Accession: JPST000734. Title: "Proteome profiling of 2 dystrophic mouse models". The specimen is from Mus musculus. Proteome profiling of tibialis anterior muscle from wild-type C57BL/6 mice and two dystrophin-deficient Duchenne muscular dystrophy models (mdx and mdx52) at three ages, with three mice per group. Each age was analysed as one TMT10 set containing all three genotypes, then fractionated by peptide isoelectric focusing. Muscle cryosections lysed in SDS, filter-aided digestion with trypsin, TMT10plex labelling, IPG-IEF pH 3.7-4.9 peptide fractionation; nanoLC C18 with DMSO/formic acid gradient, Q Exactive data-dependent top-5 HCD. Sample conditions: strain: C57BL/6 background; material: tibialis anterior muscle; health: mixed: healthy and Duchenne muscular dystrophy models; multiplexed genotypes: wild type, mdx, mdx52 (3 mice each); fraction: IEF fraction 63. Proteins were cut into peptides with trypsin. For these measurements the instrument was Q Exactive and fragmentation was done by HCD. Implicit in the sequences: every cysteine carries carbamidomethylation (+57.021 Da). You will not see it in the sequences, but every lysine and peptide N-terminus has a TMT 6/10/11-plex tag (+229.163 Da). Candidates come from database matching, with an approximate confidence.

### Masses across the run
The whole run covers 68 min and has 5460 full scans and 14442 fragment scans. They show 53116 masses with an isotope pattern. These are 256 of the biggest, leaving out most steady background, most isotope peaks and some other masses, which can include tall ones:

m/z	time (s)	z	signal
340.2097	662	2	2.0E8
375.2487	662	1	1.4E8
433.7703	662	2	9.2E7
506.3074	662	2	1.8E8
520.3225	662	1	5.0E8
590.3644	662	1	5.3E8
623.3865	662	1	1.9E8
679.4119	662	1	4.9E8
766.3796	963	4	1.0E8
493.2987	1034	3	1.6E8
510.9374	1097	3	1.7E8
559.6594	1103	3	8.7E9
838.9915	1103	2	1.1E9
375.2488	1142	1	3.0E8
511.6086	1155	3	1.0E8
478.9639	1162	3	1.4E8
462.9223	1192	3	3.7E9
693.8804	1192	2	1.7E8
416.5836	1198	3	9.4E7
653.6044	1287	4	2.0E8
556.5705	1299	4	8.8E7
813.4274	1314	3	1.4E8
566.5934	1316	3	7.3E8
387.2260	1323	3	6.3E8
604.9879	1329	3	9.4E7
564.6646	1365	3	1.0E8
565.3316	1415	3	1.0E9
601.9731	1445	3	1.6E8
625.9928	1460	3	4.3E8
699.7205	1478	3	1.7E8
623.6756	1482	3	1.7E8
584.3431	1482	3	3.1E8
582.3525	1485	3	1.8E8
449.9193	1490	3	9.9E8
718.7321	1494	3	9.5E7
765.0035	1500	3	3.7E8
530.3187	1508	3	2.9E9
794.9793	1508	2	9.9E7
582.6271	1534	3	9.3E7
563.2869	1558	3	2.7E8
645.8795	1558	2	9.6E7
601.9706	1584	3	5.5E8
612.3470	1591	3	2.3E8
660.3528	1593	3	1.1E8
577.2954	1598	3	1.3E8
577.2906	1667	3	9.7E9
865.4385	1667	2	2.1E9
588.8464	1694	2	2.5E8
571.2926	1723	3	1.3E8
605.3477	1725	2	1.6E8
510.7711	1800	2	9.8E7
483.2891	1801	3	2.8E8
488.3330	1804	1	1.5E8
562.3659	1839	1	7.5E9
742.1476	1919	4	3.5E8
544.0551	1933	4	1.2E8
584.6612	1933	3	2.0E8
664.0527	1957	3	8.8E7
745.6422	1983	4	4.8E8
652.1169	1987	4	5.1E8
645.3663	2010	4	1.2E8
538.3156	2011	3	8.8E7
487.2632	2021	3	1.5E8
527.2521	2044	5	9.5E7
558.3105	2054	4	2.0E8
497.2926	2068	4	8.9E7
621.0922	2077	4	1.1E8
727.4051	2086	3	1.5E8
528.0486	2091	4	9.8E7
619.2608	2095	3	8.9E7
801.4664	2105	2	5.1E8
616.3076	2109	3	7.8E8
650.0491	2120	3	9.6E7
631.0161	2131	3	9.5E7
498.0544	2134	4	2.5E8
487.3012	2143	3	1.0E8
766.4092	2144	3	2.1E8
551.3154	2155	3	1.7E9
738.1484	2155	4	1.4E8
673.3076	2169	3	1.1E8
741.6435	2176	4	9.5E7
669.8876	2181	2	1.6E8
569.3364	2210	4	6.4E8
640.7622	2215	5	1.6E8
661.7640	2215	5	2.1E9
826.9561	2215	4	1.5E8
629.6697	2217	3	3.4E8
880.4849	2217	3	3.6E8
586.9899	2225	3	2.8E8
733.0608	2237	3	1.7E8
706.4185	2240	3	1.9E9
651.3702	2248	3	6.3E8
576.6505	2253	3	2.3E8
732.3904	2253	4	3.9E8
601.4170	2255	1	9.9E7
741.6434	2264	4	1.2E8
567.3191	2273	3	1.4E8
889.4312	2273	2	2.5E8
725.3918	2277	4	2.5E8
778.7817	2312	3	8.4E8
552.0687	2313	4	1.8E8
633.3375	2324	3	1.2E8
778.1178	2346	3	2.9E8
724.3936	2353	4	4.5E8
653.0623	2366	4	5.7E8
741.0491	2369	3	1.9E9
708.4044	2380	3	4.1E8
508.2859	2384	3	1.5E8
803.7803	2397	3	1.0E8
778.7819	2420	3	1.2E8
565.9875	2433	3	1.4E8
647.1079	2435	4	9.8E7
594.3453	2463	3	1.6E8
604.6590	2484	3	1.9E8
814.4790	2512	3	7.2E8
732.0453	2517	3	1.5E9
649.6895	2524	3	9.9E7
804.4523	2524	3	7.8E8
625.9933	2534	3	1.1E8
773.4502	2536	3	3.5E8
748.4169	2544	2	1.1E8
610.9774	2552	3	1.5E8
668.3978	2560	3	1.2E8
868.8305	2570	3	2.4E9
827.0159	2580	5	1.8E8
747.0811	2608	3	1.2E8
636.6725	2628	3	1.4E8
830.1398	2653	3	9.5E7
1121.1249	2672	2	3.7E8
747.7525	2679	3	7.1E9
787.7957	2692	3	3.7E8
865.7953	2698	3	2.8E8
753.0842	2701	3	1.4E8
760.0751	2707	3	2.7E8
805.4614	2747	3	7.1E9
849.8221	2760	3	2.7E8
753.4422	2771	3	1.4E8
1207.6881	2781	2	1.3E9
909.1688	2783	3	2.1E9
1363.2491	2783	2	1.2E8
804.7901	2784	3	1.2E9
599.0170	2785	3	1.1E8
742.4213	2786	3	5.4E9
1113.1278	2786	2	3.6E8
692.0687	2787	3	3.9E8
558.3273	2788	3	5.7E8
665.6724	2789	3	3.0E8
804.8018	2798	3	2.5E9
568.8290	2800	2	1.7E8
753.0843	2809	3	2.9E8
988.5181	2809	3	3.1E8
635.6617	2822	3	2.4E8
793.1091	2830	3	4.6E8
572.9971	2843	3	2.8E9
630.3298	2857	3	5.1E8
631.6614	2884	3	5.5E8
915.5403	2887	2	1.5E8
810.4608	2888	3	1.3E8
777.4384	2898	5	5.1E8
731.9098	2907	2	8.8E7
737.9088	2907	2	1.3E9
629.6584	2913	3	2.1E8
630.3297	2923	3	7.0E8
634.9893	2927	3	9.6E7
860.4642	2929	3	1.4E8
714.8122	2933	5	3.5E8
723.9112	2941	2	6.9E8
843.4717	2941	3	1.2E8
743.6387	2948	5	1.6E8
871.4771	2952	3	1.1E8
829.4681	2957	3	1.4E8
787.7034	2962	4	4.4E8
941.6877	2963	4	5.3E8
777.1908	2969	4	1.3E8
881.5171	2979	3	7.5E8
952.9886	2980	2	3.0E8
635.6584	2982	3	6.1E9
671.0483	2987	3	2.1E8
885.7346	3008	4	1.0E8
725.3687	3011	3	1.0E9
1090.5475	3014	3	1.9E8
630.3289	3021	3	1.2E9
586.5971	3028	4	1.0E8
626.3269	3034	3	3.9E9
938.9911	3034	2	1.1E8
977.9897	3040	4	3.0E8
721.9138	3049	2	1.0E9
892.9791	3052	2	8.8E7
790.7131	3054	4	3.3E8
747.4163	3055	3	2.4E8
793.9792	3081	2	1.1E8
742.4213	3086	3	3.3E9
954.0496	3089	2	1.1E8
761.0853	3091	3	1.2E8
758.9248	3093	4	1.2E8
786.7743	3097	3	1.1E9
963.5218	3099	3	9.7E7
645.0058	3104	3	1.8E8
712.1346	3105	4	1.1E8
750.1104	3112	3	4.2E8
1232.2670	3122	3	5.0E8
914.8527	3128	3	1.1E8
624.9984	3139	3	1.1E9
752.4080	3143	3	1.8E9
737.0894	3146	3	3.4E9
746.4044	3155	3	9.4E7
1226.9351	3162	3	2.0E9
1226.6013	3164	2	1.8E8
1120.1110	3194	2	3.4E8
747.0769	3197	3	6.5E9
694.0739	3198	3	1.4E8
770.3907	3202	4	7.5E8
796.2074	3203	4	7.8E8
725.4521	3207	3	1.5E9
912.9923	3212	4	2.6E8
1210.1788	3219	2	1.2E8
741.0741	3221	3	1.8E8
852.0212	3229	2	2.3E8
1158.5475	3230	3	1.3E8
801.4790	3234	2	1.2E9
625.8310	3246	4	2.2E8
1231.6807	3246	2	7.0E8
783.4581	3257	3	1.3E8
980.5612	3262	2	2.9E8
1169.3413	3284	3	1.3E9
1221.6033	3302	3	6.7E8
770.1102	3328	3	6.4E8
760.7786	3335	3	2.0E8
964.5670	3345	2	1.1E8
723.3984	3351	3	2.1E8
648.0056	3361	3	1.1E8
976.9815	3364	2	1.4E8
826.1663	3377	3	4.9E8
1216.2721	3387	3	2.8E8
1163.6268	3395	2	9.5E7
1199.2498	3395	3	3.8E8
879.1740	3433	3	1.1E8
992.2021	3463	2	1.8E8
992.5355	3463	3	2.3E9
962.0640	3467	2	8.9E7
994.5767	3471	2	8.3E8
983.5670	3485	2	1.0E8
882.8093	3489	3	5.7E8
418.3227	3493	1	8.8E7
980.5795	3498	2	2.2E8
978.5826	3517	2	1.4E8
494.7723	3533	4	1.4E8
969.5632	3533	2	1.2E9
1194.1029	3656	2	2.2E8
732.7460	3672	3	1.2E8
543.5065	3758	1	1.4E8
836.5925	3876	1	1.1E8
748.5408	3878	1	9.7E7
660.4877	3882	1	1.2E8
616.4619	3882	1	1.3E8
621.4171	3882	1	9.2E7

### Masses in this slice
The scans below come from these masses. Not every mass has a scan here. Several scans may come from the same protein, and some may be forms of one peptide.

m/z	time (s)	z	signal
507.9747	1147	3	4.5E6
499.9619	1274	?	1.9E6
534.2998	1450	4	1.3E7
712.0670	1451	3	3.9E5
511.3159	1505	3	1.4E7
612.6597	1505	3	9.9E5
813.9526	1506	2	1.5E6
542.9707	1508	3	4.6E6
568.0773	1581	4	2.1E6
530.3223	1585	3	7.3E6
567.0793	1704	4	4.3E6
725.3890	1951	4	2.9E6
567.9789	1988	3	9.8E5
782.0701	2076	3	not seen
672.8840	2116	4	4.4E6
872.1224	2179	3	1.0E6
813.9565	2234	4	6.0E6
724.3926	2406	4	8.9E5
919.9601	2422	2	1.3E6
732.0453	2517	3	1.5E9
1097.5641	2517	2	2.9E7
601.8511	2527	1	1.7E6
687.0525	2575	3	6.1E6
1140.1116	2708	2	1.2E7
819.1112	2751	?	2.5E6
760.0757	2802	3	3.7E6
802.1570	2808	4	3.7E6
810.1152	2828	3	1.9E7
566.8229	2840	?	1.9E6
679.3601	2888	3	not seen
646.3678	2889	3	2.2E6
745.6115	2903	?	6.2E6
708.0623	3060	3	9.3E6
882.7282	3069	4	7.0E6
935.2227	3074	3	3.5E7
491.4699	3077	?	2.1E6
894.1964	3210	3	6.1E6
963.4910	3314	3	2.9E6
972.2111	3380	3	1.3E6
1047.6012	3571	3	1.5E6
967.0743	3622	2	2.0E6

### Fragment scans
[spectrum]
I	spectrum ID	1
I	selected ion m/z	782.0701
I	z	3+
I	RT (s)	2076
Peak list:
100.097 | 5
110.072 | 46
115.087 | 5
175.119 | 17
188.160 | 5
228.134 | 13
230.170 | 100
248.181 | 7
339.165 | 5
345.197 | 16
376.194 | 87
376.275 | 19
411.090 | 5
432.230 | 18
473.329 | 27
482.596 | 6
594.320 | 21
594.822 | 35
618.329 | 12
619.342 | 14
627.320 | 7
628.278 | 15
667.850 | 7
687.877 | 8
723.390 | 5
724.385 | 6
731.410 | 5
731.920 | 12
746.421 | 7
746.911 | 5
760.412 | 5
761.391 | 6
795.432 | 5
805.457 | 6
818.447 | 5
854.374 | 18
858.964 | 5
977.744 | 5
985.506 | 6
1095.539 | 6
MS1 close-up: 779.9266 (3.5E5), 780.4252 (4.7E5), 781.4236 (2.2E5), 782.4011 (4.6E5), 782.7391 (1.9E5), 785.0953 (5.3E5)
Labelled peaks:
110.07  H immonium
175.12  y1
230.17  intact tag
345.20  b1
376.19  y4
432.23  b2
618.33  b4
628.28  y6
731.41  b5
818.45  b6
854.37  y8
858.96  b11++
Likeliest peptide: N[+0.9840]SVSLSWEKPEHDGGSR - 0.99
From: Titin (Ttn, A2ASS6)

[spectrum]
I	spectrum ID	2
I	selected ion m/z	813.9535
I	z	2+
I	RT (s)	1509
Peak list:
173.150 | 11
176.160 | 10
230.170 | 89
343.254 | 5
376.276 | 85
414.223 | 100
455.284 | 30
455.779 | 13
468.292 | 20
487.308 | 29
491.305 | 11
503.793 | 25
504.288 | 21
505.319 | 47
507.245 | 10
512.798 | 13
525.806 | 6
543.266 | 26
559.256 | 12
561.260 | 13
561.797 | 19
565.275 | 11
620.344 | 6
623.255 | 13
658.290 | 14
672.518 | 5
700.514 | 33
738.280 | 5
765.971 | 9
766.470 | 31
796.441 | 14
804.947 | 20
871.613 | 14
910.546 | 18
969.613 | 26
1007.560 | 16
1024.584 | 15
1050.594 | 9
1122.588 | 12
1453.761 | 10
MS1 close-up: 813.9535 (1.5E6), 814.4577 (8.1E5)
Labelled peaks:
230.17  intact tag
343.25  b1
376.28  y1
487.31  y2-H2O
505.32  y2
561.80  b6++
658.29  y3
672.52  a2
700.51  b2
804.95  precursor-H2O++
969.61  b5
1122.59  b6
Likeliest peptide: IKPGDDEK with a calcium ion in place of two protons (+37.947 Da) (unlocalised) - 0.90
From: Titin (Ttn, A2ASS6)

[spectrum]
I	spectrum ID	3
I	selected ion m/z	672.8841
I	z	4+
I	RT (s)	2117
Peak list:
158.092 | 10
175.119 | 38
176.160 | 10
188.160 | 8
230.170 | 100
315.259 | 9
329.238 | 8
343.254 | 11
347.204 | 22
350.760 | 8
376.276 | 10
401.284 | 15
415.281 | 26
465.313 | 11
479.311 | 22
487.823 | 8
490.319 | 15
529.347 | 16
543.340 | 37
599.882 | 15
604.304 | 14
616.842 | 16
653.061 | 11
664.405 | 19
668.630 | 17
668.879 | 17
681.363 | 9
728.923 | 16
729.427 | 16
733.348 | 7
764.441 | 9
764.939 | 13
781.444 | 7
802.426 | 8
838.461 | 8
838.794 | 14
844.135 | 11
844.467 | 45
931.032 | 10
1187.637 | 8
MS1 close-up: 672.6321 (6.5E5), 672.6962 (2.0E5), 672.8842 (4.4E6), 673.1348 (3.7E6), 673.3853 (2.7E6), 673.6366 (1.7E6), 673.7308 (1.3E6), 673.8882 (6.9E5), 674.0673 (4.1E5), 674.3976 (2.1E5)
Labelled peaks:
158.09  y1-NH3
175.12  y1
230.17  intact tag
315.26  a1
343.25  b1
347.20  y3
350.76  b2++
415.28  b3++
479.31  b4++
543.34  b5++
599.88  b6++
604.30  y5
616.84  y9++
664.41  b7++
668.63  precursor-NH3++++
668.88  precursor-NH3++++ M+1
681.36  y10++
728.92  b8++
729.43  b8++ M+1
733.35  y6
764.44  b9++
764.94  b9++ M+1
781.44  b14+++
802.43  y12++
Likeliest peptide: LKEQQLEEAAKEQEATR - 0.99
From: Nuclear mitotic apparatus protein 1 (Numa1, E9Q7G0)

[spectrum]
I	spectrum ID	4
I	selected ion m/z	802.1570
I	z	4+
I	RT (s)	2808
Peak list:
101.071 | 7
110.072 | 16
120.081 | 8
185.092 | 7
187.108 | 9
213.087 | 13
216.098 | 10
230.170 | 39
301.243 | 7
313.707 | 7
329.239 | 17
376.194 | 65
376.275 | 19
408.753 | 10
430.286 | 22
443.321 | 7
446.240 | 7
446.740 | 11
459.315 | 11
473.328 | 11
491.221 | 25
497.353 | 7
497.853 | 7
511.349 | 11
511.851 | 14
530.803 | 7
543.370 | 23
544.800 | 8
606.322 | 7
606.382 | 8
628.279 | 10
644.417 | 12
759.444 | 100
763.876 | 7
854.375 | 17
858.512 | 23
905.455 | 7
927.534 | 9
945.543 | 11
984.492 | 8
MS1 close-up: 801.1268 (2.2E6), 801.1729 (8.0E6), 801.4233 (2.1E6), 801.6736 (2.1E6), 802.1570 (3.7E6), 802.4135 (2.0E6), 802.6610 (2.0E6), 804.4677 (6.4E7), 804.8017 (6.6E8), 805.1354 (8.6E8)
Labelled peaks:
101.07  Q immonium
110.07  H immonium
187.11  int VS
216.10  int SQ
230.17  intact tag
301.24  a1
329.24  b1
376.19  y4
430.29  b2
491.22  y5
543.37  b3
606.32  y9++
628.28  y6
644.42  b4
759.44  b5
763.88  y11++
854.38  y8
858.51  b6
927.53  b7-H2O
945.54  b7
Likeliest peptide: VTLTDVSQTSASLM[+15.9949]WEKPEHDGGSR - 0.99
From: Titin (Ttn, A2ASS6)

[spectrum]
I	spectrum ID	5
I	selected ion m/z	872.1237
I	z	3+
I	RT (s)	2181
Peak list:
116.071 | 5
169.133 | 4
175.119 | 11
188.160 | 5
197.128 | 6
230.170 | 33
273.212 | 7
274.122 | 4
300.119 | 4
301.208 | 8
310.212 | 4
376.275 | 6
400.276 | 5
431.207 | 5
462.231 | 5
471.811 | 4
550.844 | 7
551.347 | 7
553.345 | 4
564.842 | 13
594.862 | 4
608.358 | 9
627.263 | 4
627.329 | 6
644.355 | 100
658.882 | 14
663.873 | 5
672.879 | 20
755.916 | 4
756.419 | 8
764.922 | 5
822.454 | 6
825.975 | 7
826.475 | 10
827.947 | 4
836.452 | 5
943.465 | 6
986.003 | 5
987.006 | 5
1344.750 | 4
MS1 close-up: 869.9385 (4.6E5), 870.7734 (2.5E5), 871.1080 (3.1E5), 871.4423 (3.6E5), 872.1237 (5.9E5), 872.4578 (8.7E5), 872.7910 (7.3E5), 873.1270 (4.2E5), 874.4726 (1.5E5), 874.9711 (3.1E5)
Labelled peaks:
169.13  int PV-CO
175.12  y1
197.13  int PV
230.17  intact tag
273.21  a1
274.12  int LC
300.12  int PSD
301.21  b1
310.21  int PVL
400.28  b2
431.21  y3-NH3
471.81  b5++
564.84  b7++
608.36  b8++
627.26  int PSE[+14.0157]PSD
627.33  y5-NH3
644.36  y5
663.87  b9-H2O++
672.88  b9++
755.92  b11-H2O++
764.92  b11++
836.45  b12++
943.47  y8
986.00  b15++
1344.75  b9
Likeliest peptide: AVNKAGESEPSE[+14.0157]PSDPVLCR - 0.90
From: Titin (Ttn, A2ASS6)

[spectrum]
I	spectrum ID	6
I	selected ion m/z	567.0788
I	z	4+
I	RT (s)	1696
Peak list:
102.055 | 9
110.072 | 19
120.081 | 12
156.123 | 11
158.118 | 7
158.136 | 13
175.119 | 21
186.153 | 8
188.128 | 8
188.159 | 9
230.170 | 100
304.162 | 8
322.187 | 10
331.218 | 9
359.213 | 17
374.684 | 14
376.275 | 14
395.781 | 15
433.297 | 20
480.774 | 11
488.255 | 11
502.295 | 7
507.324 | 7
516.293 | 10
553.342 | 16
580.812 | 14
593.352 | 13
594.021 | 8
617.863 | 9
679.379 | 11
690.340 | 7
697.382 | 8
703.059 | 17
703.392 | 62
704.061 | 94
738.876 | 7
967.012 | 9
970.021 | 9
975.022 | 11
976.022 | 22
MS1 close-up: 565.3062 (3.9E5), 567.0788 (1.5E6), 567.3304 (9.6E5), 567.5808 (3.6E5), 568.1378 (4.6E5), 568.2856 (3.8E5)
Labelled peaks:
102.06  E immonium
230.17  intact tag
331.22  a1
359.21  b1
376.28  y1
395.78  y3++
433.30  y2
488.26  b2
516.29  b5++
553.34  y5++
580.81  b6++
593.35  y9+++
617.86  y6++
Likeliest peptide: EEGKEEWEKGK - 0.99
From: Titin (Ttn, A2ASS6)

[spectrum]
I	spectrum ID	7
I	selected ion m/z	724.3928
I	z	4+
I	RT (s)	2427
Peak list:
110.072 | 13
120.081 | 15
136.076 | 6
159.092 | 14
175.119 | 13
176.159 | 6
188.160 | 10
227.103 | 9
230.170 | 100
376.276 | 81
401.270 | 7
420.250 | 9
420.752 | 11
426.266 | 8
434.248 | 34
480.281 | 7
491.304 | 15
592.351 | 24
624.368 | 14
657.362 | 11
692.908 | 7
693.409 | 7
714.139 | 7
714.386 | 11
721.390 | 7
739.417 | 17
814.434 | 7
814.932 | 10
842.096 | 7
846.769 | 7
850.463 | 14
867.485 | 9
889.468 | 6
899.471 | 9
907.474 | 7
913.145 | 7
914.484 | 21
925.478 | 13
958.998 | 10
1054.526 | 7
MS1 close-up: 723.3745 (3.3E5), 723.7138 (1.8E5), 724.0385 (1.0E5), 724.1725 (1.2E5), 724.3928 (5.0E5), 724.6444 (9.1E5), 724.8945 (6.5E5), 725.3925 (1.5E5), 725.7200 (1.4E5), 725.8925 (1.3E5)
Labelled peaks:
120.08  F immonium
159.09  W immonium
227.10  int PE
230.17  intact tag
376.28  y1
426.27  b2-NH3
434.25  b6++
491.30  y2
592.35  y3
624.37  b4-NH3
657.36  b13+++
739.42  y4
814.43  y10++
814.93  y10++ M+1
850.46  b6-NH3
867.49  b6
907.47  y11++
925.48  y6
1054.53  y7
Likeliest peptide: GRPTPEITWSKEEGEFTDK - 0.99
From: Titin (Ttn, A2ASS6)

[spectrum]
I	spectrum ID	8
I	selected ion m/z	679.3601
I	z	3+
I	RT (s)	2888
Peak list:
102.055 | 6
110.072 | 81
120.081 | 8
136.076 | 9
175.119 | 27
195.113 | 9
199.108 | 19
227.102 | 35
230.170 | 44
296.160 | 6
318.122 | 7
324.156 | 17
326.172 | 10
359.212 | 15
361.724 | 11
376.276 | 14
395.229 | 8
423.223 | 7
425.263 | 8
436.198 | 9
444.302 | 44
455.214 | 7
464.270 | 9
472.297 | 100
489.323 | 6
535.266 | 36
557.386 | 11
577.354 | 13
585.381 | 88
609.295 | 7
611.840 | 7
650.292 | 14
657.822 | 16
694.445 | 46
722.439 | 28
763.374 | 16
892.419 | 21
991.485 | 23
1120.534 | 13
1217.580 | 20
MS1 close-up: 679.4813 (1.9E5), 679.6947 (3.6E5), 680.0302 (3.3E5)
Labelled peaks: no assignments
Likeliest peptide: unidentified

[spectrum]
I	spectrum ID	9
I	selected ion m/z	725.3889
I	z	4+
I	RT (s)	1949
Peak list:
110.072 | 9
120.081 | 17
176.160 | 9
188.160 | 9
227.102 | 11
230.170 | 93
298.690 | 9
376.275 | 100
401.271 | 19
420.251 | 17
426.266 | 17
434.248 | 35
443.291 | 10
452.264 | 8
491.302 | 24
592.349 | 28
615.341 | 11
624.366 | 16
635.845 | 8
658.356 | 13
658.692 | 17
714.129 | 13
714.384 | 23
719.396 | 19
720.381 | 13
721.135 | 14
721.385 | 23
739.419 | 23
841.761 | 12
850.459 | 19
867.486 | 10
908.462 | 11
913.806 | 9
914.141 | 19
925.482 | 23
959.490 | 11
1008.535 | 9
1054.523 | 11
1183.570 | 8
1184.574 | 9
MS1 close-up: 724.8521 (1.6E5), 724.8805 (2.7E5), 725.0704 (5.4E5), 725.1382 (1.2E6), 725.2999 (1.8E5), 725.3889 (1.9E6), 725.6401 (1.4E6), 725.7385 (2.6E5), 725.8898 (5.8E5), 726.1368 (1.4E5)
Compared with scan 7, this peptide measures about 3.98 Da heavier. The peaks in common include scan 7's b6, b6++, y1, y2, y3, y4, y6 and y7. Moved by the same mass, divided by the ion's charge: scan 7's b13+++ to 658.69.
Labelled peaks:
120.08  F immonium
227.10  int PE
230.17  intact tag
376.28  y1
426.27  b2-NH3
434.25  b6++
443.29  b2
452.26  int RPTP
491.30  y2
592.35  y3
624.37  b4-NH3
658.69  b13+++
721.14  precursor-NH3++++
721.39  precursor-NH3++++ M+1
739.42  y4
841.76  b18+++
850.46  b6-NH3
867.49  b6
908.46  y6-NH3
925.48  y6
1054.52  y7
1183.57  y8
1184.57  y8 M+1
Likeliest peptide: GRPTPEITW[+3.9949]SKEEGEFTDK - 0.85
From: Titin (Ttn, A2ASS6)

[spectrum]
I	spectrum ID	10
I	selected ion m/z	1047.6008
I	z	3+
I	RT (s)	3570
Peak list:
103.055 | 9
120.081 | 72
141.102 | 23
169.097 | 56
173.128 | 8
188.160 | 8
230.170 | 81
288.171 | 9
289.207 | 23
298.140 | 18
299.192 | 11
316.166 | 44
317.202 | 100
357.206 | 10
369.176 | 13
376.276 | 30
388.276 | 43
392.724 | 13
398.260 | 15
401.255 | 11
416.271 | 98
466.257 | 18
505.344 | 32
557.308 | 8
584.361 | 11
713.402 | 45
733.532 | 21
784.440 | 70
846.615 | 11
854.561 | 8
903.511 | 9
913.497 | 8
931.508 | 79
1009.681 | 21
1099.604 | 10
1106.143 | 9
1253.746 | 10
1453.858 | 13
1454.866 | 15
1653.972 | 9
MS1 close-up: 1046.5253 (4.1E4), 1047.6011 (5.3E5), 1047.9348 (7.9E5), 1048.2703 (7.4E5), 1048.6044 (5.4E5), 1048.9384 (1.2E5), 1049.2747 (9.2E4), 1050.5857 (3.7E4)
Labelled peaks:
120.08  F immonium
141.10  int PA-CO
169.10  int PA
230.17  intact tag
289.21  a1
298.14  int PAE
316.17  int AFP
317.20  b1
369.18  int PAEA
376.28  y1
388.28  a2
398.26  b2-H2O
416.27  b2
505.34  y4++
557.31  int PAFLQ
584.36  b4
713.40  b5
733.53  y2
784.44  b6
846.62  y3
903.51  a7
913.50  b7-H2O
931.51  b7
1009.68  y4
1099.60  b9
1253.75  y6
1453.86  y8
1454.87  y8 M+1
1653.97  y10
Likeliest peptide: SVPAEAFPAFLQTVSLEDYLKK - 0.99
From: NADH dehydrogenase (ubiquinone) complex I, assembly factor 6 (Ndufaf6, A2AIL4)

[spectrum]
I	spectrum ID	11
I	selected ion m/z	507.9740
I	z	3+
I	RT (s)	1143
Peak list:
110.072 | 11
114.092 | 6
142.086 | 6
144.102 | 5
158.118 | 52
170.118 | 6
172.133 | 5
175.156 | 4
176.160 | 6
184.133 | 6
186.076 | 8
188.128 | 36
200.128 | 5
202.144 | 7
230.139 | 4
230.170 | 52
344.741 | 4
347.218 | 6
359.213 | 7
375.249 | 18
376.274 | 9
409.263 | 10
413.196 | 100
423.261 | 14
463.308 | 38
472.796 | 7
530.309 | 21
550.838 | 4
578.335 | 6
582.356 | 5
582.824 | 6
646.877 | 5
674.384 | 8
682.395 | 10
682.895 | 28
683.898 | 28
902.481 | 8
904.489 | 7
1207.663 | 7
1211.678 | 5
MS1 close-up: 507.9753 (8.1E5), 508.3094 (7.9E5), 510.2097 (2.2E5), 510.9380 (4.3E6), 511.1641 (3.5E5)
Labelled peaks:
230.17  intact tag
359.21  b1
376.27  y1
423.26  b3++
463.31  y2
472.80  b4++
530.31  b5++
578.34  y3
582.36  y6++
Likeliest peptide: EKEVDSK - 0.95
From: Phosphofurin acidic cluster sorting protein 1 (Pacs1, Q8K212)

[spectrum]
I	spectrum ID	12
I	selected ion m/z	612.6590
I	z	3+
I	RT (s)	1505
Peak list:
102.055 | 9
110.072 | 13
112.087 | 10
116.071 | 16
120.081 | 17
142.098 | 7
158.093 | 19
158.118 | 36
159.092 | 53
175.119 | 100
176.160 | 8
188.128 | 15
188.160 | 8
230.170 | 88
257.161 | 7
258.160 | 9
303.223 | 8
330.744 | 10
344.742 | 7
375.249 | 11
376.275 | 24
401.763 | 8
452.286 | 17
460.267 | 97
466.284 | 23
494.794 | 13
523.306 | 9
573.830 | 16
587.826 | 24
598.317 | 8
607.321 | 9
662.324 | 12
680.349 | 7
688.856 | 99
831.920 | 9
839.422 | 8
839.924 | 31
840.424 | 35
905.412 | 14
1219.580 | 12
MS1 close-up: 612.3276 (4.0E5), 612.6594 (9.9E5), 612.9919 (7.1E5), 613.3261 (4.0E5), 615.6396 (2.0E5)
Labelled peaks:
102.06  E immonium
112.09  R-NH3 immonium
158.09  y1-NH3
159.09  W immonium
175.12  y1
230.17  intact tag
257.16  y2-NH3
303.22  a1
344.74  b2++
401.76  b3++
460.27  y3
466.28  b4++
494.79  b5++
523.31  b6++
587.83  b7++
662.32  y5
680.35  b9-NH3++
688.86  b9++
905.41  y8
Likeliest peptide: TKNEGGESDWVR - 0.99
From: Titin (Ttn, A2ASS6)

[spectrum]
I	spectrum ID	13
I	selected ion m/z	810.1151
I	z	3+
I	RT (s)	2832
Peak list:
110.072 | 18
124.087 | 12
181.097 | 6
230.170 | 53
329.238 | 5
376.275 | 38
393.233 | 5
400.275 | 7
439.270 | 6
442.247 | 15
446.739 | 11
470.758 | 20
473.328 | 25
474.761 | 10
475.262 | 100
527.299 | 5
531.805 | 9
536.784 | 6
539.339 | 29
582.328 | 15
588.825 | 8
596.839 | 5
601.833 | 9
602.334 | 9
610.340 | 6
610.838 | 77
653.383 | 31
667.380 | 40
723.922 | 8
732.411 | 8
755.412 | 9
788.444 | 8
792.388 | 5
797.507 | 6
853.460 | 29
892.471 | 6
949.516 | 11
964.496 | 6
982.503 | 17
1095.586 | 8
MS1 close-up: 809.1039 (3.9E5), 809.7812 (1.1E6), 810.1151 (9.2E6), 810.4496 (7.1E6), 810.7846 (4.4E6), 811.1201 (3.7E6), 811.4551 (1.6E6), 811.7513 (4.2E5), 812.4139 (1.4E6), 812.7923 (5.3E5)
Labelled peaks:
230.17  intact tag
376.28  y1
475.26  b4++
531.81  b5++
539.34  y2
582.33  b6++
601.83  b7-H2O++
602.33  b7-H2O++ M+1
610.84  b7++
667.38  b8++
723.92  b9++
788.44  b10++
853.46  y5
949.52  b4
964.50  y6-H2O
982.50  y6
1095.59  y7
Likeliest peptide: SKCDITGLIEGQEYK - 0.99
From: Titin (Ttn, A2ASS6)

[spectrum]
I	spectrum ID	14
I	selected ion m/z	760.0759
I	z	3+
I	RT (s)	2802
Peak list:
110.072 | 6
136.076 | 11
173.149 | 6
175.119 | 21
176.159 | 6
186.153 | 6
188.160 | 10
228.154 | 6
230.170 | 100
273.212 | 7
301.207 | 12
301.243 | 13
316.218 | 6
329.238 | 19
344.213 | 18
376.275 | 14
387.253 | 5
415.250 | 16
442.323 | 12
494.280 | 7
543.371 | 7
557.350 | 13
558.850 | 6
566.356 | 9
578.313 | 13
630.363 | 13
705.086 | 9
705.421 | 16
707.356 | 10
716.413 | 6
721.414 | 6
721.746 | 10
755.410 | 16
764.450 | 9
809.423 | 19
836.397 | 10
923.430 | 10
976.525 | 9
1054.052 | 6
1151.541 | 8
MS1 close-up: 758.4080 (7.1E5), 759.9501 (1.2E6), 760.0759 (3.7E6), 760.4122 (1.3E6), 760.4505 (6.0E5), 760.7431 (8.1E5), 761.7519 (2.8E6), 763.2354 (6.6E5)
Labelled peaks:
136.08  Y immonium
175.12  y1
230.17  intact tag
494.28  b2
809.42  b5
Likeliest peptide: YTVTDLQAGEEYKFR - 0.60
From: Titin (Ttn, A2ASS6), if the peptide is right

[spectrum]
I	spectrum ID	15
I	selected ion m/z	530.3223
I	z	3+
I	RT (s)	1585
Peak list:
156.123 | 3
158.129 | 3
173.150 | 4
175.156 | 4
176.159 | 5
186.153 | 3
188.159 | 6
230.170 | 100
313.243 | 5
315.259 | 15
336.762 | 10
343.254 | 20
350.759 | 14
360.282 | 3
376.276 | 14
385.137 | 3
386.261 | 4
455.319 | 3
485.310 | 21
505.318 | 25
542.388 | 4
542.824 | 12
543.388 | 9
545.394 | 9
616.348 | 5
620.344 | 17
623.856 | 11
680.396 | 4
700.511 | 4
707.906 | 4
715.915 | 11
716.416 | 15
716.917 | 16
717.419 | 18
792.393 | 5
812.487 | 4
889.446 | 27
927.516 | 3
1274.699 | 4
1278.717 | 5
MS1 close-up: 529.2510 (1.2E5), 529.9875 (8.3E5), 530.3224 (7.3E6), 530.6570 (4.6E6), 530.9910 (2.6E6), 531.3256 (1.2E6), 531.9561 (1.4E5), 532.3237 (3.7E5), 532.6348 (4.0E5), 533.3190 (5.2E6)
Compared with scan 2, this peptide measures about 37.95 Da lighter. Recurring here: that scan's b1, b2, y1 and y2. Moved by the same mass, divided by the ion's charge: that scan's b6++ to 542.82, y3 to 620.34.
Labelled peaks:
230.17  intact tag
315.26  a1
343.25  b1
350.76  b2++
376.28  y1
385.14  int PGDD
455.32  int KP
485.31  b5++
505.32  y2
542.82  b6++
620.34  y3
623.86  y7++
700.51  b2
792.39  y5
889.45  y6
Likeliest peptide: IKPGDDEK - 0.99
From: Titin (Ttn, A2ASS6)

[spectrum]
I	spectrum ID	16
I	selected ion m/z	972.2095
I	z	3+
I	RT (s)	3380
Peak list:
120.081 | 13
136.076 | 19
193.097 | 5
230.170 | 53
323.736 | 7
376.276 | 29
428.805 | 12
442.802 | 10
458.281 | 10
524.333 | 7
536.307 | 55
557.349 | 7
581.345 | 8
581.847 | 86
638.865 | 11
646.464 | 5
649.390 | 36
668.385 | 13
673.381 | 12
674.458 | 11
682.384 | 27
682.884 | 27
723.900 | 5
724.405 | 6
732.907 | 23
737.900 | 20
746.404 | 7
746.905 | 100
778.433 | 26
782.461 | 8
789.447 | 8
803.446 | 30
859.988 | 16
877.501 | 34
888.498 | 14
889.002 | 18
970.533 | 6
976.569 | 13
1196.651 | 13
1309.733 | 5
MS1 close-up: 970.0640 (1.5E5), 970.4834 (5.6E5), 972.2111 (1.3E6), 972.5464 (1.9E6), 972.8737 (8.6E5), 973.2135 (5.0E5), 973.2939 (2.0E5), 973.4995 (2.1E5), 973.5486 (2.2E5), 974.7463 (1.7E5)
Labelled peaks:
136.08  Y immonium
230.17  intact tag
376.28  y1
442.80  b4++
524.33  b5++
536.31  y2
581.85  b6++
638.87  b8++
646.46  a2
649.39  y3
673.38  b9-H2O++
674.46  b2
682.38  b9++
682.88  b9++ M+1
737.90  b10-H2O++
746.91  b10++
778.43  y4
803.45  b11++
859.99  b12++
877.50  y5
888.50  b13++
889.00  b13++ M+1
976.57  y6
1196.65  y8
1309.73  y9
Likeliest peptide: SKPIYDGGSEILGYVVEICK - 0.99
From: Titin (Ttn, A2ASS6)

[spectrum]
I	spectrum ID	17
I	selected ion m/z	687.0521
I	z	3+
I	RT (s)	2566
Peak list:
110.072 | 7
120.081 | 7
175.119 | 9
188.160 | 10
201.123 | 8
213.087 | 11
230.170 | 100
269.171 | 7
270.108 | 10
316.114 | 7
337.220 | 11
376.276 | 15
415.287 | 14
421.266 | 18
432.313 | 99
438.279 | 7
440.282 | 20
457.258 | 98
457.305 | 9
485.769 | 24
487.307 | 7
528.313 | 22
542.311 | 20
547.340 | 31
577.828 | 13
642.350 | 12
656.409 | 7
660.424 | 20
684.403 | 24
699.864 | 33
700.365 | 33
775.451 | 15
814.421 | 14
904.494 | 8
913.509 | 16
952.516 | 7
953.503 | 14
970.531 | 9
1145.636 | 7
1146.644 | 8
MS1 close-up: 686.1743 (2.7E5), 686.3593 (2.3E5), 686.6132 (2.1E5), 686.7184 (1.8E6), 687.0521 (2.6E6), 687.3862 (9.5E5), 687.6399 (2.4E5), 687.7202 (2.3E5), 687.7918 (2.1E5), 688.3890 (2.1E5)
Labelled peaks:
230.17  intact tag
376.28  y1
440.28  b2-NH3
457.31  b2
487.31  y2-NH3
542.31  b8++
577.83  b9++
642.35  b10++
775.45  y5
904.49  y6
Likeliest peptide: ARAEAQARAEAEAQK via the M+1 peak - 0.75
From: LIM domain only 7 (Lmo7, A0AAQ4VMW3), if the peptide is right

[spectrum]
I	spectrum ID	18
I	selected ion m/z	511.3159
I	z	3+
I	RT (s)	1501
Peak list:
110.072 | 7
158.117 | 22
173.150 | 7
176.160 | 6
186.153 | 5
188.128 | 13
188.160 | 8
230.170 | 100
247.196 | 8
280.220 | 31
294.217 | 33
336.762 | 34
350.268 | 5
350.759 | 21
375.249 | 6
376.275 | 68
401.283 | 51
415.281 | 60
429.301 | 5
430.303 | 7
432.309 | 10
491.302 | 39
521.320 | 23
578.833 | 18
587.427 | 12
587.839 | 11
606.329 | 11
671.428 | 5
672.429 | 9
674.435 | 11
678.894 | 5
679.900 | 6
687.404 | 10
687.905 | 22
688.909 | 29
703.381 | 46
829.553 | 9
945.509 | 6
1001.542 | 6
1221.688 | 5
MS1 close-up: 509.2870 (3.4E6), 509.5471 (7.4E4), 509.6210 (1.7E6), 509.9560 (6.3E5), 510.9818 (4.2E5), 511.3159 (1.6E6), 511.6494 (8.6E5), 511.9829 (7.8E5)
Labelled peaks:
230.17  intact tag
294.22  b1++
350.76  b2++
376.28  y1
415.28  b3++
491.30  y2
521.32  b5++
578.83  b6++
587.43  b1
606.33  y3
703.38  y4
829.55  b3
945.51  y6
Likeliest peptide: KLEPN[+0.9840]DK - 0.99
From: Titin (Ttn, A2ASS6)

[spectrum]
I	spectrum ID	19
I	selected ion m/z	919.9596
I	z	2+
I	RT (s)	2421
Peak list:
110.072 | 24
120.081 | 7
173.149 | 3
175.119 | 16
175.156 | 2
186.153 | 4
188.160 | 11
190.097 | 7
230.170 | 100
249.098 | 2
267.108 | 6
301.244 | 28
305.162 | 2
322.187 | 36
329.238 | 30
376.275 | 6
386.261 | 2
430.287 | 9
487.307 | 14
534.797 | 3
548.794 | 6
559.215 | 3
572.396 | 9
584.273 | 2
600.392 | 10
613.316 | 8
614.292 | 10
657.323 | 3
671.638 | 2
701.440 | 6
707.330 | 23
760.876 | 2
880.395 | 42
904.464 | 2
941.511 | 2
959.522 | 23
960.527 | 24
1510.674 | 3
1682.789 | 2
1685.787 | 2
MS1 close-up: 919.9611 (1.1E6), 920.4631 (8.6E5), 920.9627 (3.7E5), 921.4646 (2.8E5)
Labelled peaks:
110.07  H immonium
120.08  F immonium
175.12  y1
230.17  intact tag
249.10  int HE-H2O
267.11  int HE
301.24  a1
305.16  y2-NH3
322.19  y2
329.24  b1
430.29  b2
487.31  b3
548.79  b8++
559.22  int HEYE
572.40  a4
600.39  b4
613.32  b9++
614.29  y4
701.44  b5
880.40  y6
941.51  b7-H2O
959.52  b7
960.53  b7 M+1
1510.67  y12
Likeliest peptide: VTGLTE[+14.0157]DHEYEFR - 0.75; else VTGLTED[+14.0157]HEYEFR - 0.15
Same sequence; the site is what is uncertain.
From: Titin (Ttn, A2ASS6)

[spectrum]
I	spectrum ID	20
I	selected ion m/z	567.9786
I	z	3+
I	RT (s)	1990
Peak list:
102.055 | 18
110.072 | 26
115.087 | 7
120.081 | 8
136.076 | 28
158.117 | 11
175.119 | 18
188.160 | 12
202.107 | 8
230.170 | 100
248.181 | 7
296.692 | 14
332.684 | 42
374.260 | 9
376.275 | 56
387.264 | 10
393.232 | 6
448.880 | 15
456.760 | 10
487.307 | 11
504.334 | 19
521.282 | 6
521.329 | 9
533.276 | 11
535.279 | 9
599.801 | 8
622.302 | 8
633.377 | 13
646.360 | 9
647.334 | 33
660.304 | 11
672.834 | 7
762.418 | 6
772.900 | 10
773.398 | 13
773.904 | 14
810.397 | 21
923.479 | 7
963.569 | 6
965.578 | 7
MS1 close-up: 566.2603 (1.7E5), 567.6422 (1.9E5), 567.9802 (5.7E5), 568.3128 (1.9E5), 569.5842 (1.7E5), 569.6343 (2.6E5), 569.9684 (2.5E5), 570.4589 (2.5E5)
Labelled peaks:
102.06  E immonium
136.08  Y immonium
230.17  intact tag
332.68  b3++
376.28  y1
393.23  b1
487.31  y2-NH3
504.33  y2
535.28  b6++
599.80  b7++
633.38  y3
647.33  b3-NH3
762.42  y4
810.40  b4-NH3
923.48  b5-NH3
Likeliest peptide: YRDYLEEQK - 0.99
From: tRNA wybutosine-synthesizing protein 2 homolog (Trmt12, Q8BG71)

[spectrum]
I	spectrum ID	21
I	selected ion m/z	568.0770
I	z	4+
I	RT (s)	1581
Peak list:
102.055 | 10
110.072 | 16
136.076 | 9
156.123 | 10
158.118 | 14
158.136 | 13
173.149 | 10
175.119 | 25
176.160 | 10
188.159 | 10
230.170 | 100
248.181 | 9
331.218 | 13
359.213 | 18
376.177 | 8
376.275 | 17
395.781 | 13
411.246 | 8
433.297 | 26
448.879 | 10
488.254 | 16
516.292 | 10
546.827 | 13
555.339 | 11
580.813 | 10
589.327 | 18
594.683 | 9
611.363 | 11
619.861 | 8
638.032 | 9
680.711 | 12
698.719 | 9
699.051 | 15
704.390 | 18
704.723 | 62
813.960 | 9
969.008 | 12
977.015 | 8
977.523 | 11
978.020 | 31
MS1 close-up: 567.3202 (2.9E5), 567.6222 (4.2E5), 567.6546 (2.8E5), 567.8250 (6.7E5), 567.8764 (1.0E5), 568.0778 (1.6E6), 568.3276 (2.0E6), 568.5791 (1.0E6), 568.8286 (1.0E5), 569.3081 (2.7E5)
Against scan 6, this peptide measures about 3.99 Da heavier. The peaks in common include scan 6's b1, b2, b5++, b6++, y1, y2 and y3++. Moved by the same mass, divided by the ion's charge: that scan's y5++ to 555.34, y6++ to 619.86, y9+++ to 594.68.
Labelled peaks:
102.06  E immonium
230.17  intact tag
331.22  a1
359.21  b1
376.28  y1
395.78  y3++
433.30  y2
488.25  b2
516.29  b5++
546.83  y5-NH3++
555.34  y5++
580.81  b6++
594.68  y9+++
619.86  y6++
Likeliest peptide: EEGKEEW[+3.9949]EKGK - 0.90
From: Titin (Ttn, A2ASS6)

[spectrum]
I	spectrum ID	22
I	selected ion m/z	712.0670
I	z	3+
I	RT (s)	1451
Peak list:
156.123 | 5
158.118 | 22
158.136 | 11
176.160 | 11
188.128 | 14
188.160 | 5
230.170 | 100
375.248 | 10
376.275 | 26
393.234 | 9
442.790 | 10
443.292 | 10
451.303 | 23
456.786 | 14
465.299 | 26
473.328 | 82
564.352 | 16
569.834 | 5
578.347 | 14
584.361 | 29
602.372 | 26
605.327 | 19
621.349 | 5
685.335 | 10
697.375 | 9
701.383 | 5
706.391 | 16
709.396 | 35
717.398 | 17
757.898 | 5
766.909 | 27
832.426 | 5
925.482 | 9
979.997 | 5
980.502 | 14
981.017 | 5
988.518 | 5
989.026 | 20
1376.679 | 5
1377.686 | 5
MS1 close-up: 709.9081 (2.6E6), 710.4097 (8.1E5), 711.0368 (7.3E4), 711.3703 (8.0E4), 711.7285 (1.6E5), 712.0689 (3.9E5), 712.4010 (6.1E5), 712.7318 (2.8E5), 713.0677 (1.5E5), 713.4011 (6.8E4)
Labelled peaks:
230.17  intact tag
376.28  y1
443.29  b2
456.79  b4-NH3++
465.30  b4++
473.33  y2
569.83  b6-NH3++
578.35  b6++
584.36  y3-H2O
602.37  y3
706.39  precursor-NH3+++
709.40  b8++
717.40  y4
757.90  b9-H2O++
766.91  b9++
832.43  y5
Likeliest peptide: GRKEPEFDDEPK - 0.99
From: Thyroid hormone receptor-associated protein 3 (Thrap3, Q569Z6)

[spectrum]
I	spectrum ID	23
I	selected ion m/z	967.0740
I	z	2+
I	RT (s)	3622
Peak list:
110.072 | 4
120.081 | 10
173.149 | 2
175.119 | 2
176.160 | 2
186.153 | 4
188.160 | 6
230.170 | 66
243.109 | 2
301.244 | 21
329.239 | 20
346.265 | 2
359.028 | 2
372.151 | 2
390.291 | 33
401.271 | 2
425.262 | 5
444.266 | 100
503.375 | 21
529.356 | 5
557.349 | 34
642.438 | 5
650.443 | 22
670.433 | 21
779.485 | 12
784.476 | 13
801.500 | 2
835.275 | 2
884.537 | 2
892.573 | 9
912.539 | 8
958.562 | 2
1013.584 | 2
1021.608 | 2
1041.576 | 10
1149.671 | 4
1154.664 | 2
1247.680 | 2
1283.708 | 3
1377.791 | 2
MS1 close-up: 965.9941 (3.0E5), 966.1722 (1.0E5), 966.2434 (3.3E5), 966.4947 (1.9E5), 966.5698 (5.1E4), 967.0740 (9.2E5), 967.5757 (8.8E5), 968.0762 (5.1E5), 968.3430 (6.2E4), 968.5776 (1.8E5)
Labelled peaks: no assignments
Likeliest peptide: unidentified

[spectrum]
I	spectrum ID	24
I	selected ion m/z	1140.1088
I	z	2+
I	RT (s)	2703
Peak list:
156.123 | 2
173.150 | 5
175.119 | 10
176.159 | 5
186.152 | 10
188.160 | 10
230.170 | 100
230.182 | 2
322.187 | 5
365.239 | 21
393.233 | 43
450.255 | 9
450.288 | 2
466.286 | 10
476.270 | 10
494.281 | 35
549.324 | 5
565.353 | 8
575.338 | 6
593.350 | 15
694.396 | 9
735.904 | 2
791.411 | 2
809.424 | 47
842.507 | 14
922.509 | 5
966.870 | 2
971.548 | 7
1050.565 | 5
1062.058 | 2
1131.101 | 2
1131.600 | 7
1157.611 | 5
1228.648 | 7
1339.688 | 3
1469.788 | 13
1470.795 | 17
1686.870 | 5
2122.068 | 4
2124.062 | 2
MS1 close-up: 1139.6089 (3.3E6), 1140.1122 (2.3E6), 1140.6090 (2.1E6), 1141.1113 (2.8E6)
Labelled peaks:
175.12  y1
230.17  intact tag
322.19  y2
365.24  a1
393.23  b1
466.29  a2
476.27  b2-H2O
494.28  b2
565.35  a3
575.34  b3-H2O
593.35  b3
694.40  b4
791.41  b5-H2O
809.42  b5
842.51  y4
922.51  b6
971.55  y5
1050.57  b7
1131.10  precursor-NH3++
1131.60  precursor-NH3++ M+1
1157.61  y7
1228.65  y8
1339.69  y9-NH3
1469.79  y10
1470.80  y10 M+1
Likeliest peptide: YTVTDLQAGEEYKFR via the M+1 peak - 0.99
From: Titin (Ttn, A2ASS6)

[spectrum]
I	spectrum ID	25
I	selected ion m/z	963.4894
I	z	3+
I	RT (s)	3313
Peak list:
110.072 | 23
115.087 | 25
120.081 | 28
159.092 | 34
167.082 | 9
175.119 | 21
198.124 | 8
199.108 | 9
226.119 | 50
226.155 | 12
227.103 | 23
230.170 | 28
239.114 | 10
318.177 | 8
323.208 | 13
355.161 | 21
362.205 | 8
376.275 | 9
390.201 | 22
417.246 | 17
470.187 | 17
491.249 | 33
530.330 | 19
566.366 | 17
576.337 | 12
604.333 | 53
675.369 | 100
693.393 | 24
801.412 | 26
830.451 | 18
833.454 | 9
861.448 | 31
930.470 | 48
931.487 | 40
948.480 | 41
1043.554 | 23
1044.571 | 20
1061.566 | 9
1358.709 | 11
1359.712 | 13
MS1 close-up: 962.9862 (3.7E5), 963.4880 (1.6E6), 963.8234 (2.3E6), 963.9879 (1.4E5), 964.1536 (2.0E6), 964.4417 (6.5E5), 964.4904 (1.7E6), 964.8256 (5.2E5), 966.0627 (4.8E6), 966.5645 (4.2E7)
Labelled peaks:
110.07  H immonium
159.09  W immonium
175.12  y1
198.12  int PQ-CO
226.12  int PQ
230.17  intact tag
239.11  int TH
318.18  y2
355.16  int PQE
362.21  a1
390.20  b1
417.25  y3
470.19  int PQED
491.25  b2
530.33  y4
576.34  a3
604.33  b3
675.37  b4
693.39  y5
830.45  y6
833.45  a5
861.45  b5
930.47  b6-H2O
948.48  b6
1043.55  b7-H2O
1061.57  b7
1358.71  y12
1359.71  y12 M+1
Likeliest peptide: CTLAWSLPQEDGGAEITHYIVE[+14.0157]R - 0.90
From: Titin (Ttn, A2ASS6)

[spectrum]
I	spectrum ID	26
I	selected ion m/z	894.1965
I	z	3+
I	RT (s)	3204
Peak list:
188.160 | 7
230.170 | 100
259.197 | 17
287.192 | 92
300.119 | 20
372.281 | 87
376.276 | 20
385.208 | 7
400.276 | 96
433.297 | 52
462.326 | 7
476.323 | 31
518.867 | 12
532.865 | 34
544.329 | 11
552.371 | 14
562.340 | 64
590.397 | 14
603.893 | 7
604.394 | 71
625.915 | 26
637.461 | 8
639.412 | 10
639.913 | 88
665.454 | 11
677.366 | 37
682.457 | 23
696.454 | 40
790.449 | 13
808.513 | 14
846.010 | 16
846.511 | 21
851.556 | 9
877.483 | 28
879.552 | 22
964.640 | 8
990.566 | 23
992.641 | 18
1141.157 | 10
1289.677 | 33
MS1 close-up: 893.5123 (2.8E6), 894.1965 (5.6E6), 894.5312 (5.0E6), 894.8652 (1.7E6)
Labelled peaks:
230.17  intact tag
259.20  a1
287.19  b1
300.12  int PSD
372.28  a2
376.28  y1
400.28  b2
433.30  y2
476.32  b5++
532.87  b6++
544.33  y3-H2O
552.37  int PPK
562.34  y3
604.39  b7++
639.91  b8++
665.45  int IPPK
677.37  y4
696.45  b9++
790.45  y5
808.51  int PPKIE[+14.0157]
846.01  b12++
846.51  b12++ M+1
877.48  y6
879.55  int PPKIE[+14.0157]A
990.57  y7
1141.16  y17++
1289.68  y10
Likeliest peptide: GIPPKIE[+14.0157]ALPSDISIDEGK - 0.90
From: Titin (Ttn, A2ASS6)

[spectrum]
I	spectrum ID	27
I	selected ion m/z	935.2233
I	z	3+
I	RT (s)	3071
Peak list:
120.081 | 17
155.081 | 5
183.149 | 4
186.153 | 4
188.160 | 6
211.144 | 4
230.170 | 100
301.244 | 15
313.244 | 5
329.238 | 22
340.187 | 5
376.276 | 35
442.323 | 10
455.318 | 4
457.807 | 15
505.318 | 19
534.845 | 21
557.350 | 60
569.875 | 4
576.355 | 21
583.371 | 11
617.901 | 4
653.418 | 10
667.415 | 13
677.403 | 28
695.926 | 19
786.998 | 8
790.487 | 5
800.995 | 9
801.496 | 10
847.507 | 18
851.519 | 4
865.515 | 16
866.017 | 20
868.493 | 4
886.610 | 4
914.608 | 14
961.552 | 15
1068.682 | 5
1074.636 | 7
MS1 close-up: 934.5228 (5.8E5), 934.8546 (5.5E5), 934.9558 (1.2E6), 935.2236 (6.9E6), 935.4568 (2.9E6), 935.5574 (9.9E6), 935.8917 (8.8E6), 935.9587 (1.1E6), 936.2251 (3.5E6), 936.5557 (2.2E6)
Labelled peaks:
155.08  int PG
183.15  int PL-CO
211.14  int PL
230.17  intact tag
301.24  a1
329.24  b1
340.19  int PLE
376.28  y1
442.32  b2
455.32  int KP
457.81  b4++
505.32  y2
534.85  b6++
557.35  b3
576.36  y3
583.37  b7++
667.42  b9++
677.40  y4
695.93  b10++
790.49  y5
801.00  b12++
801.50  b12++ M+1
847.51  y6
865.52  b13++
866.02  b13++ M+1
868.49  y15++
886.61  a4
914.61  b4
961.55  y7
1068.68  b6
1074.64  y8
Likeliest peptide: VLDKPGPPAGPLEINGLTAEK - 0.99
From: Titin (Ttn, A2ASS6)

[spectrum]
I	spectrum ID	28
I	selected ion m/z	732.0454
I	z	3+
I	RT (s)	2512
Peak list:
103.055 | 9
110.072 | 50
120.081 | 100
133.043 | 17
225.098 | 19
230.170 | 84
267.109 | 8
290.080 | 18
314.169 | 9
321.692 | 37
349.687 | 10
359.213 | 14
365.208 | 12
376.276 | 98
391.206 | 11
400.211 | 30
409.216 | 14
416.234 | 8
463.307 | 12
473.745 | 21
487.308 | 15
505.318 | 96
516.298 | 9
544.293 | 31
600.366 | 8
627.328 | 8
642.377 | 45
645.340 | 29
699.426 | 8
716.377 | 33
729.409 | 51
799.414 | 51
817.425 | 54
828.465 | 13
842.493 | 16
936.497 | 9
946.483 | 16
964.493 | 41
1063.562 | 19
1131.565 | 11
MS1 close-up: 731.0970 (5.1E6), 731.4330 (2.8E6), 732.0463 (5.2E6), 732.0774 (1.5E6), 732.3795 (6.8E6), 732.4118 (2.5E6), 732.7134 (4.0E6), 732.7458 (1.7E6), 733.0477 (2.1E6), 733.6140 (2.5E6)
Labelled peaks:
110.07  H immonium
120.08  F immonium
133.04  C(cam) immonium
225.10  int SH
230.17  intact tag
267.11  int HE
290.08  int CE
321.69  y3++
359.21  b1
365.21  y4++
376.28  y1
416.23  b2
487.31  y2-H2O
505.32  y2
516.30  a3
544.29  b3
627.33  b4-H2O
642.38  y3
645.34  b4
716.38  b5
729.41  y4
799.41  b6-H2O
817.43  b6
842.49  y5
936.50  a7
946.48  b7-H2O
964.49  b7
1063.56  b8
1131.57  y7
Likeliest peptide: EGQTATFVCELSHEK - 0.99
From: Titin (Ttn, A2ASS6)

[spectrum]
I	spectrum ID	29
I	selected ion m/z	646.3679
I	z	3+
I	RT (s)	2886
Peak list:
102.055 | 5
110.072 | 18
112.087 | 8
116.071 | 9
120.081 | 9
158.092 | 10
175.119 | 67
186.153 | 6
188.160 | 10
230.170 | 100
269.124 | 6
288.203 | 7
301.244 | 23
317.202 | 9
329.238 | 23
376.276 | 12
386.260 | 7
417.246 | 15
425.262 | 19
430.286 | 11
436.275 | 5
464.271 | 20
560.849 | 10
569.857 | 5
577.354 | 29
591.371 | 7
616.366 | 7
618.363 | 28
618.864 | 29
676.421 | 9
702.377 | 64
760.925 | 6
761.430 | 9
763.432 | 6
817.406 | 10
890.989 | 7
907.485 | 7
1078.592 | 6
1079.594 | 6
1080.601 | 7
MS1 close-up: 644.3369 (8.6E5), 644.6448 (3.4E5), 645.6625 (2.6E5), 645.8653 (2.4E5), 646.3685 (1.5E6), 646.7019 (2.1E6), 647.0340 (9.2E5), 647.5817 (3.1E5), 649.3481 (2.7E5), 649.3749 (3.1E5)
Labelled peaks:
102.06  E immonium
112.09  R-NH3 immonium
120.08  F immonium
158.09  y1-NH3
175.12  y1
230.17  intact tag
301.24  a1
329.24  b1
417.25  y3
430.29  b2
560.85  b5++
616.37  b3
618.36  b6++
618.86  b6++ M+1
702.38  y6
760.93  b9++
761.43  b9++ M+1
763.43  b4
817.41  y7
Likeliest peptide: VTWFKDGVEIER - 0.99
From: Titin (Ttn, A2ASS6)

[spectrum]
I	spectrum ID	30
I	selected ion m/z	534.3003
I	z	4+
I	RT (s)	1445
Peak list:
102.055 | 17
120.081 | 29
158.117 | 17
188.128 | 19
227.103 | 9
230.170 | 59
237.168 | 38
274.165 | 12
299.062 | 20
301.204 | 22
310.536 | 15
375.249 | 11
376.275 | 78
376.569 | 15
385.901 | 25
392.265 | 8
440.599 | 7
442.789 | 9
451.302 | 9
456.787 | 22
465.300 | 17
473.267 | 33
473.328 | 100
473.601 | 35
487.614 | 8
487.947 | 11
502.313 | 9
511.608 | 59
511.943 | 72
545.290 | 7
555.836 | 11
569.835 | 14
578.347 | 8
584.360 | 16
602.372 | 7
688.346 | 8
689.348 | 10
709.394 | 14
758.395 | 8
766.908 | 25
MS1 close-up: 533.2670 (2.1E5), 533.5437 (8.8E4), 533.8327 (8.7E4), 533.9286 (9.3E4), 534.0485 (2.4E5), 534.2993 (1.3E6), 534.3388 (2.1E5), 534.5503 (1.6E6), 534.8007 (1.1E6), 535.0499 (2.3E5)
The same neutral mass as scan 22, at another charge and at about the same time. Shared peaks include that scan's b4++, b6++, b8++, b9++, y1, y2 and y3.
Labelled peaks:
102.06  E immonium
120.08  F immonium
227.10  int EP
230.17  intact tag
237.17  y2++
310.54  b4+++
376.28  y1
385.90  b6+++
392.27  b3-NH3++
456.79  b4-NH3++
465.30  b4++
473.27  b8+++
473.33  y2
473.60  b8+++ M+1
511.61  b9+++
511.94  b9+++ M+1
569.84  b6-NH3++
578.35  b6++
584.36  y3-H2O
602.37  y3
709.39  b8++
758.40  b9-NH3++
766.91  b9++
Likeliest peptide: GRKEPEFDDEPK - 0.98
From: Thyroid hormone receptor-associated protein 3 (Thrap3, Q569Z6)

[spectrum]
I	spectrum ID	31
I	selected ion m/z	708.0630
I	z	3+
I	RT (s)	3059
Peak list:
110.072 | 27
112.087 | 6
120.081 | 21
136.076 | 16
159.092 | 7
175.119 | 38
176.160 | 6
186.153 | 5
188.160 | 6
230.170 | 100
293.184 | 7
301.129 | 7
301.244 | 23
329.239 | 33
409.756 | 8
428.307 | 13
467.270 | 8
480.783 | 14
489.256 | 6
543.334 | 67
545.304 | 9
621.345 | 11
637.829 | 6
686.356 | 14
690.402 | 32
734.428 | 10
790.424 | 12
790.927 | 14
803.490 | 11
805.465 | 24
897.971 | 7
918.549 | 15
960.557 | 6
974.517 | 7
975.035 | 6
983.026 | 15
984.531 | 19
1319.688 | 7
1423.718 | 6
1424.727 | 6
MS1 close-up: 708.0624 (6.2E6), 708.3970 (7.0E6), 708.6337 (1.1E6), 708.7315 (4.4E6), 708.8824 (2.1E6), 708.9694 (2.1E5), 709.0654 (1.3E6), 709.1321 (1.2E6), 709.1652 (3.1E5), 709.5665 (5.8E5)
Labelled peaks:
112.09  R-NH3 immonium
120.08  F immonium
159.09  W immonium
175.12  y1
230.17  intact tag
301.24  a1
329.24  b1
428.31  b2
480.78  y5++
489.26  y3
543.33  b3
545.30  y6++
690.40  b4
790.42  y10++
790.93  y10++ M+1
803.49  b5
960.56  y5
1319.69  y8
Likeliest peptide: VVDFLTEENKWQR - 0.99
From: Titin (Ttn, A2ASS6)

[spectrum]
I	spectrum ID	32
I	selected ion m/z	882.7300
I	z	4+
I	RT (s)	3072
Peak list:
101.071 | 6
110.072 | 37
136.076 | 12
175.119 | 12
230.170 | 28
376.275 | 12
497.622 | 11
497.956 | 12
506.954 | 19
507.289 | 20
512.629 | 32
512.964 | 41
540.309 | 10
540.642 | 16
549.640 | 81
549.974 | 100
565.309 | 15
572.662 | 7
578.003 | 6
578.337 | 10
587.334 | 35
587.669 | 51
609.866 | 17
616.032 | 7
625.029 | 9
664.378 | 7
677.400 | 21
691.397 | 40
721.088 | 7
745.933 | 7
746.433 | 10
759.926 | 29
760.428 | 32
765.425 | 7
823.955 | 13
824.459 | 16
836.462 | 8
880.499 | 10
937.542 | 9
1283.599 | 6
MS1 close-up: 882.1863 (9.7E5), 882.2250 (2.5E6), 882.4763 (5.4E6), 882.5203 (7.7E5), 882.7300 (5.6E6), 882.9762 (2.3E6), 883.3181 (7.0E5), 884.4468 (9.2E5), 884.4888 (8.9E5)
Labelled peaks:
101.07  Q immonium
110.07  H immonium
136.08  Y immonium
175.12  y1
230.17  intact tag
506.95  b9+++
507.29  b9+++ M+1
549.64  b10+++
549.97  b10+++ M+1
565.31  y4
587.33  b11+++
587.67  b11+++ M+1
609.87  b7++
625.03  b12+++
664.38  y5
691.40  b8++
759.93  b9++
760.43  b9++ M+1
765.43  y6
823.96  b10++
824.46  b10++ M+1
836.46  y7
880.50  b11++
Likeliest peptide: IQEFKGGYHQLIIASVTDDDATVYQVR via the M+3 peak - 0.90
From: Titin (Ttn, A2ASS6)

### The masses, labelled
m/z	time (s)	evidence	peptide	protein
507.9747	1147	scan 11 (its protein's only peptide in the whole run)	EKEVDSK	Pacs1 (rests on one peptide)
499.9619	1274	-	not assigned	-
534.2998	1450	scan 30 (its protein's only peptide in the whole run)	GRKEPEFDDEPK	Thrap3 (rests on one peptide)
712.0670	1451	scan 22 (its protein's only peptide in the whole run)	GRKEPEFDDEPK	Thrap3 (rests on one peptide)
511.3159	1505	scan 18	KLEPN[+0.9840]DK	Ttn
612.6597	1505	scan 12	TKNEGGESDWVR	Ttn
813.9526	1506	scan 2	IKPGDDEK, carrying a calcium ion in place of two protons (+37.947 Da) at an undetermined site	Ttn
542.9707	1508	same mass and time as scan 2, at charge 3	IKPGDDEK with a calcium ion in place of two protons (+37.947 Da) (unlocalised)	Ttn
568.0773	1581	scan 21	EEGKEEW[+3.9949]EKGK	Ttn
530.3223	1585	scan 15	IKPGDDEK	Ttn
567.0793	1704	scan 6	EEGKEEWEKGK	Ttn
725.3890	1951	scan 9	GRPTPEITW[+3.9949]SKEEGEFTDK	Ttn
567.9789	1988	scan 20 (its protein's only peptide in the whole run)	YRDYLEEQK	Trmt12 (rests on one peptide)
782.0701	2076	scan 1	N[+0.9840]SVSLSWEKPEHDGGSR	Ttn
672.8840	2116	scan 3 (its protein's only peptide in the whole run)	LKEQQLEEAAKEQEATR	Numa1 (rests on one peptide)
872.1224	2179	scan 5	AVNKAGESEPSE[+14.0157]PSDPVLCR	Ttn
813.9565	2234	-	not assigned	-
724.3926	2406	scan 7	GRPTPEITWSKEEGEFTDK	Ttn
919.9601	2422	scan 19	VTGLTE[+14.0157]DHEYEFR (site uncertain)	Ttn
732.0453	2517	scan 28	EGQTATFVCELSHEK	Ttn
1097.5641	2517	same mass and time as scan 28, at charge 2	EGQTATFVCELSHEK	Ttn
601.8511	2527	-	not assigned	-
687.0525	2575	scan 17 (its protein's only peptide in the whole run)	ARAEAQARAEAEAQK via the M+1 peak (uncertain)	Lmo7, if the peptide is right (rests on one peptide)
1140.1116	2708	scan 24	YTVTDLQAGEEYKFR via the M+1 peak	Ttn
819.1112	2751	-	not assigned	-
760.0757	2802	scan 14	YTVTDLQAGEEYKFR (uncertain)	Ttn, if the peptide is right
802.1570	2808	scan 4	VTLTDVSQTSASLM[+15.9949]WEKPEHDGGSR	Ttn
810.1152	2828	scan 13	SKCDITGLIEGQEYK	Ttn
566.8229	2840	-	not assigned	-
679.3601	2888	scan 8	not assigned	-
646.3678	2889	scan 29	VTWFKDGVEIER	Ttn
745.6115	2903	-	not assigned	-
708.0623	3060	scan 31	VVDFLTEENKWQR	Ttn
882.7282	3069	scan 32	IQEFKGGYHQLIIASVTDDDATVYQVR via the M+3 peak	Ttn
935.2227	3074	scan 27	VLDKPGPPAGPLEINGLTAEK	Ttn
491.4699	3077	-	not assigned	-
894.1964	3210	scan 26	GIPPKIE[+14.0157]ALPSDISIDEGK	Ttn
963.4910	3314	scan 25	CTLAWSLPQEDGGAEITHYIVE[+14.0157]R	Ttn
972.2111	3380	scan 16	SKPIYDGGSEILGYVVEICK	Ttn
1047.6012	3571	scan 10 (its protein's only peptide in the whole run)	SVPAEAFPAFLQTVSLEDYLKK	Ndufaf6 (rests on one peptide)
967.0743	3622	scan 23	not assigned	-

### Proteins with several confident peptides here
- Scans 1, 2, 4, 5, 6, 7, 9, 12, 13, 15, 16, 18, 19, 21, 24, 25, 26, 27, 28, 29, 31 and 32: 19 peptides of Titin (Ttn, A2ASS6). These scans cover residues 13376-13390, 14023-14029, 15848-15867, 17041-17055, 18250-18260, 19966-19977, 21708-21720, 23852-23868, 25669-25681, 25730-25749, 25839-25857, 26008-26032, 27668-27688, 29779-29790, 30102-30116, 30946-30968, 32766-32792, 33518-33525 and 35115-35133 of its 35213 residues. Scan 14 may belong here too.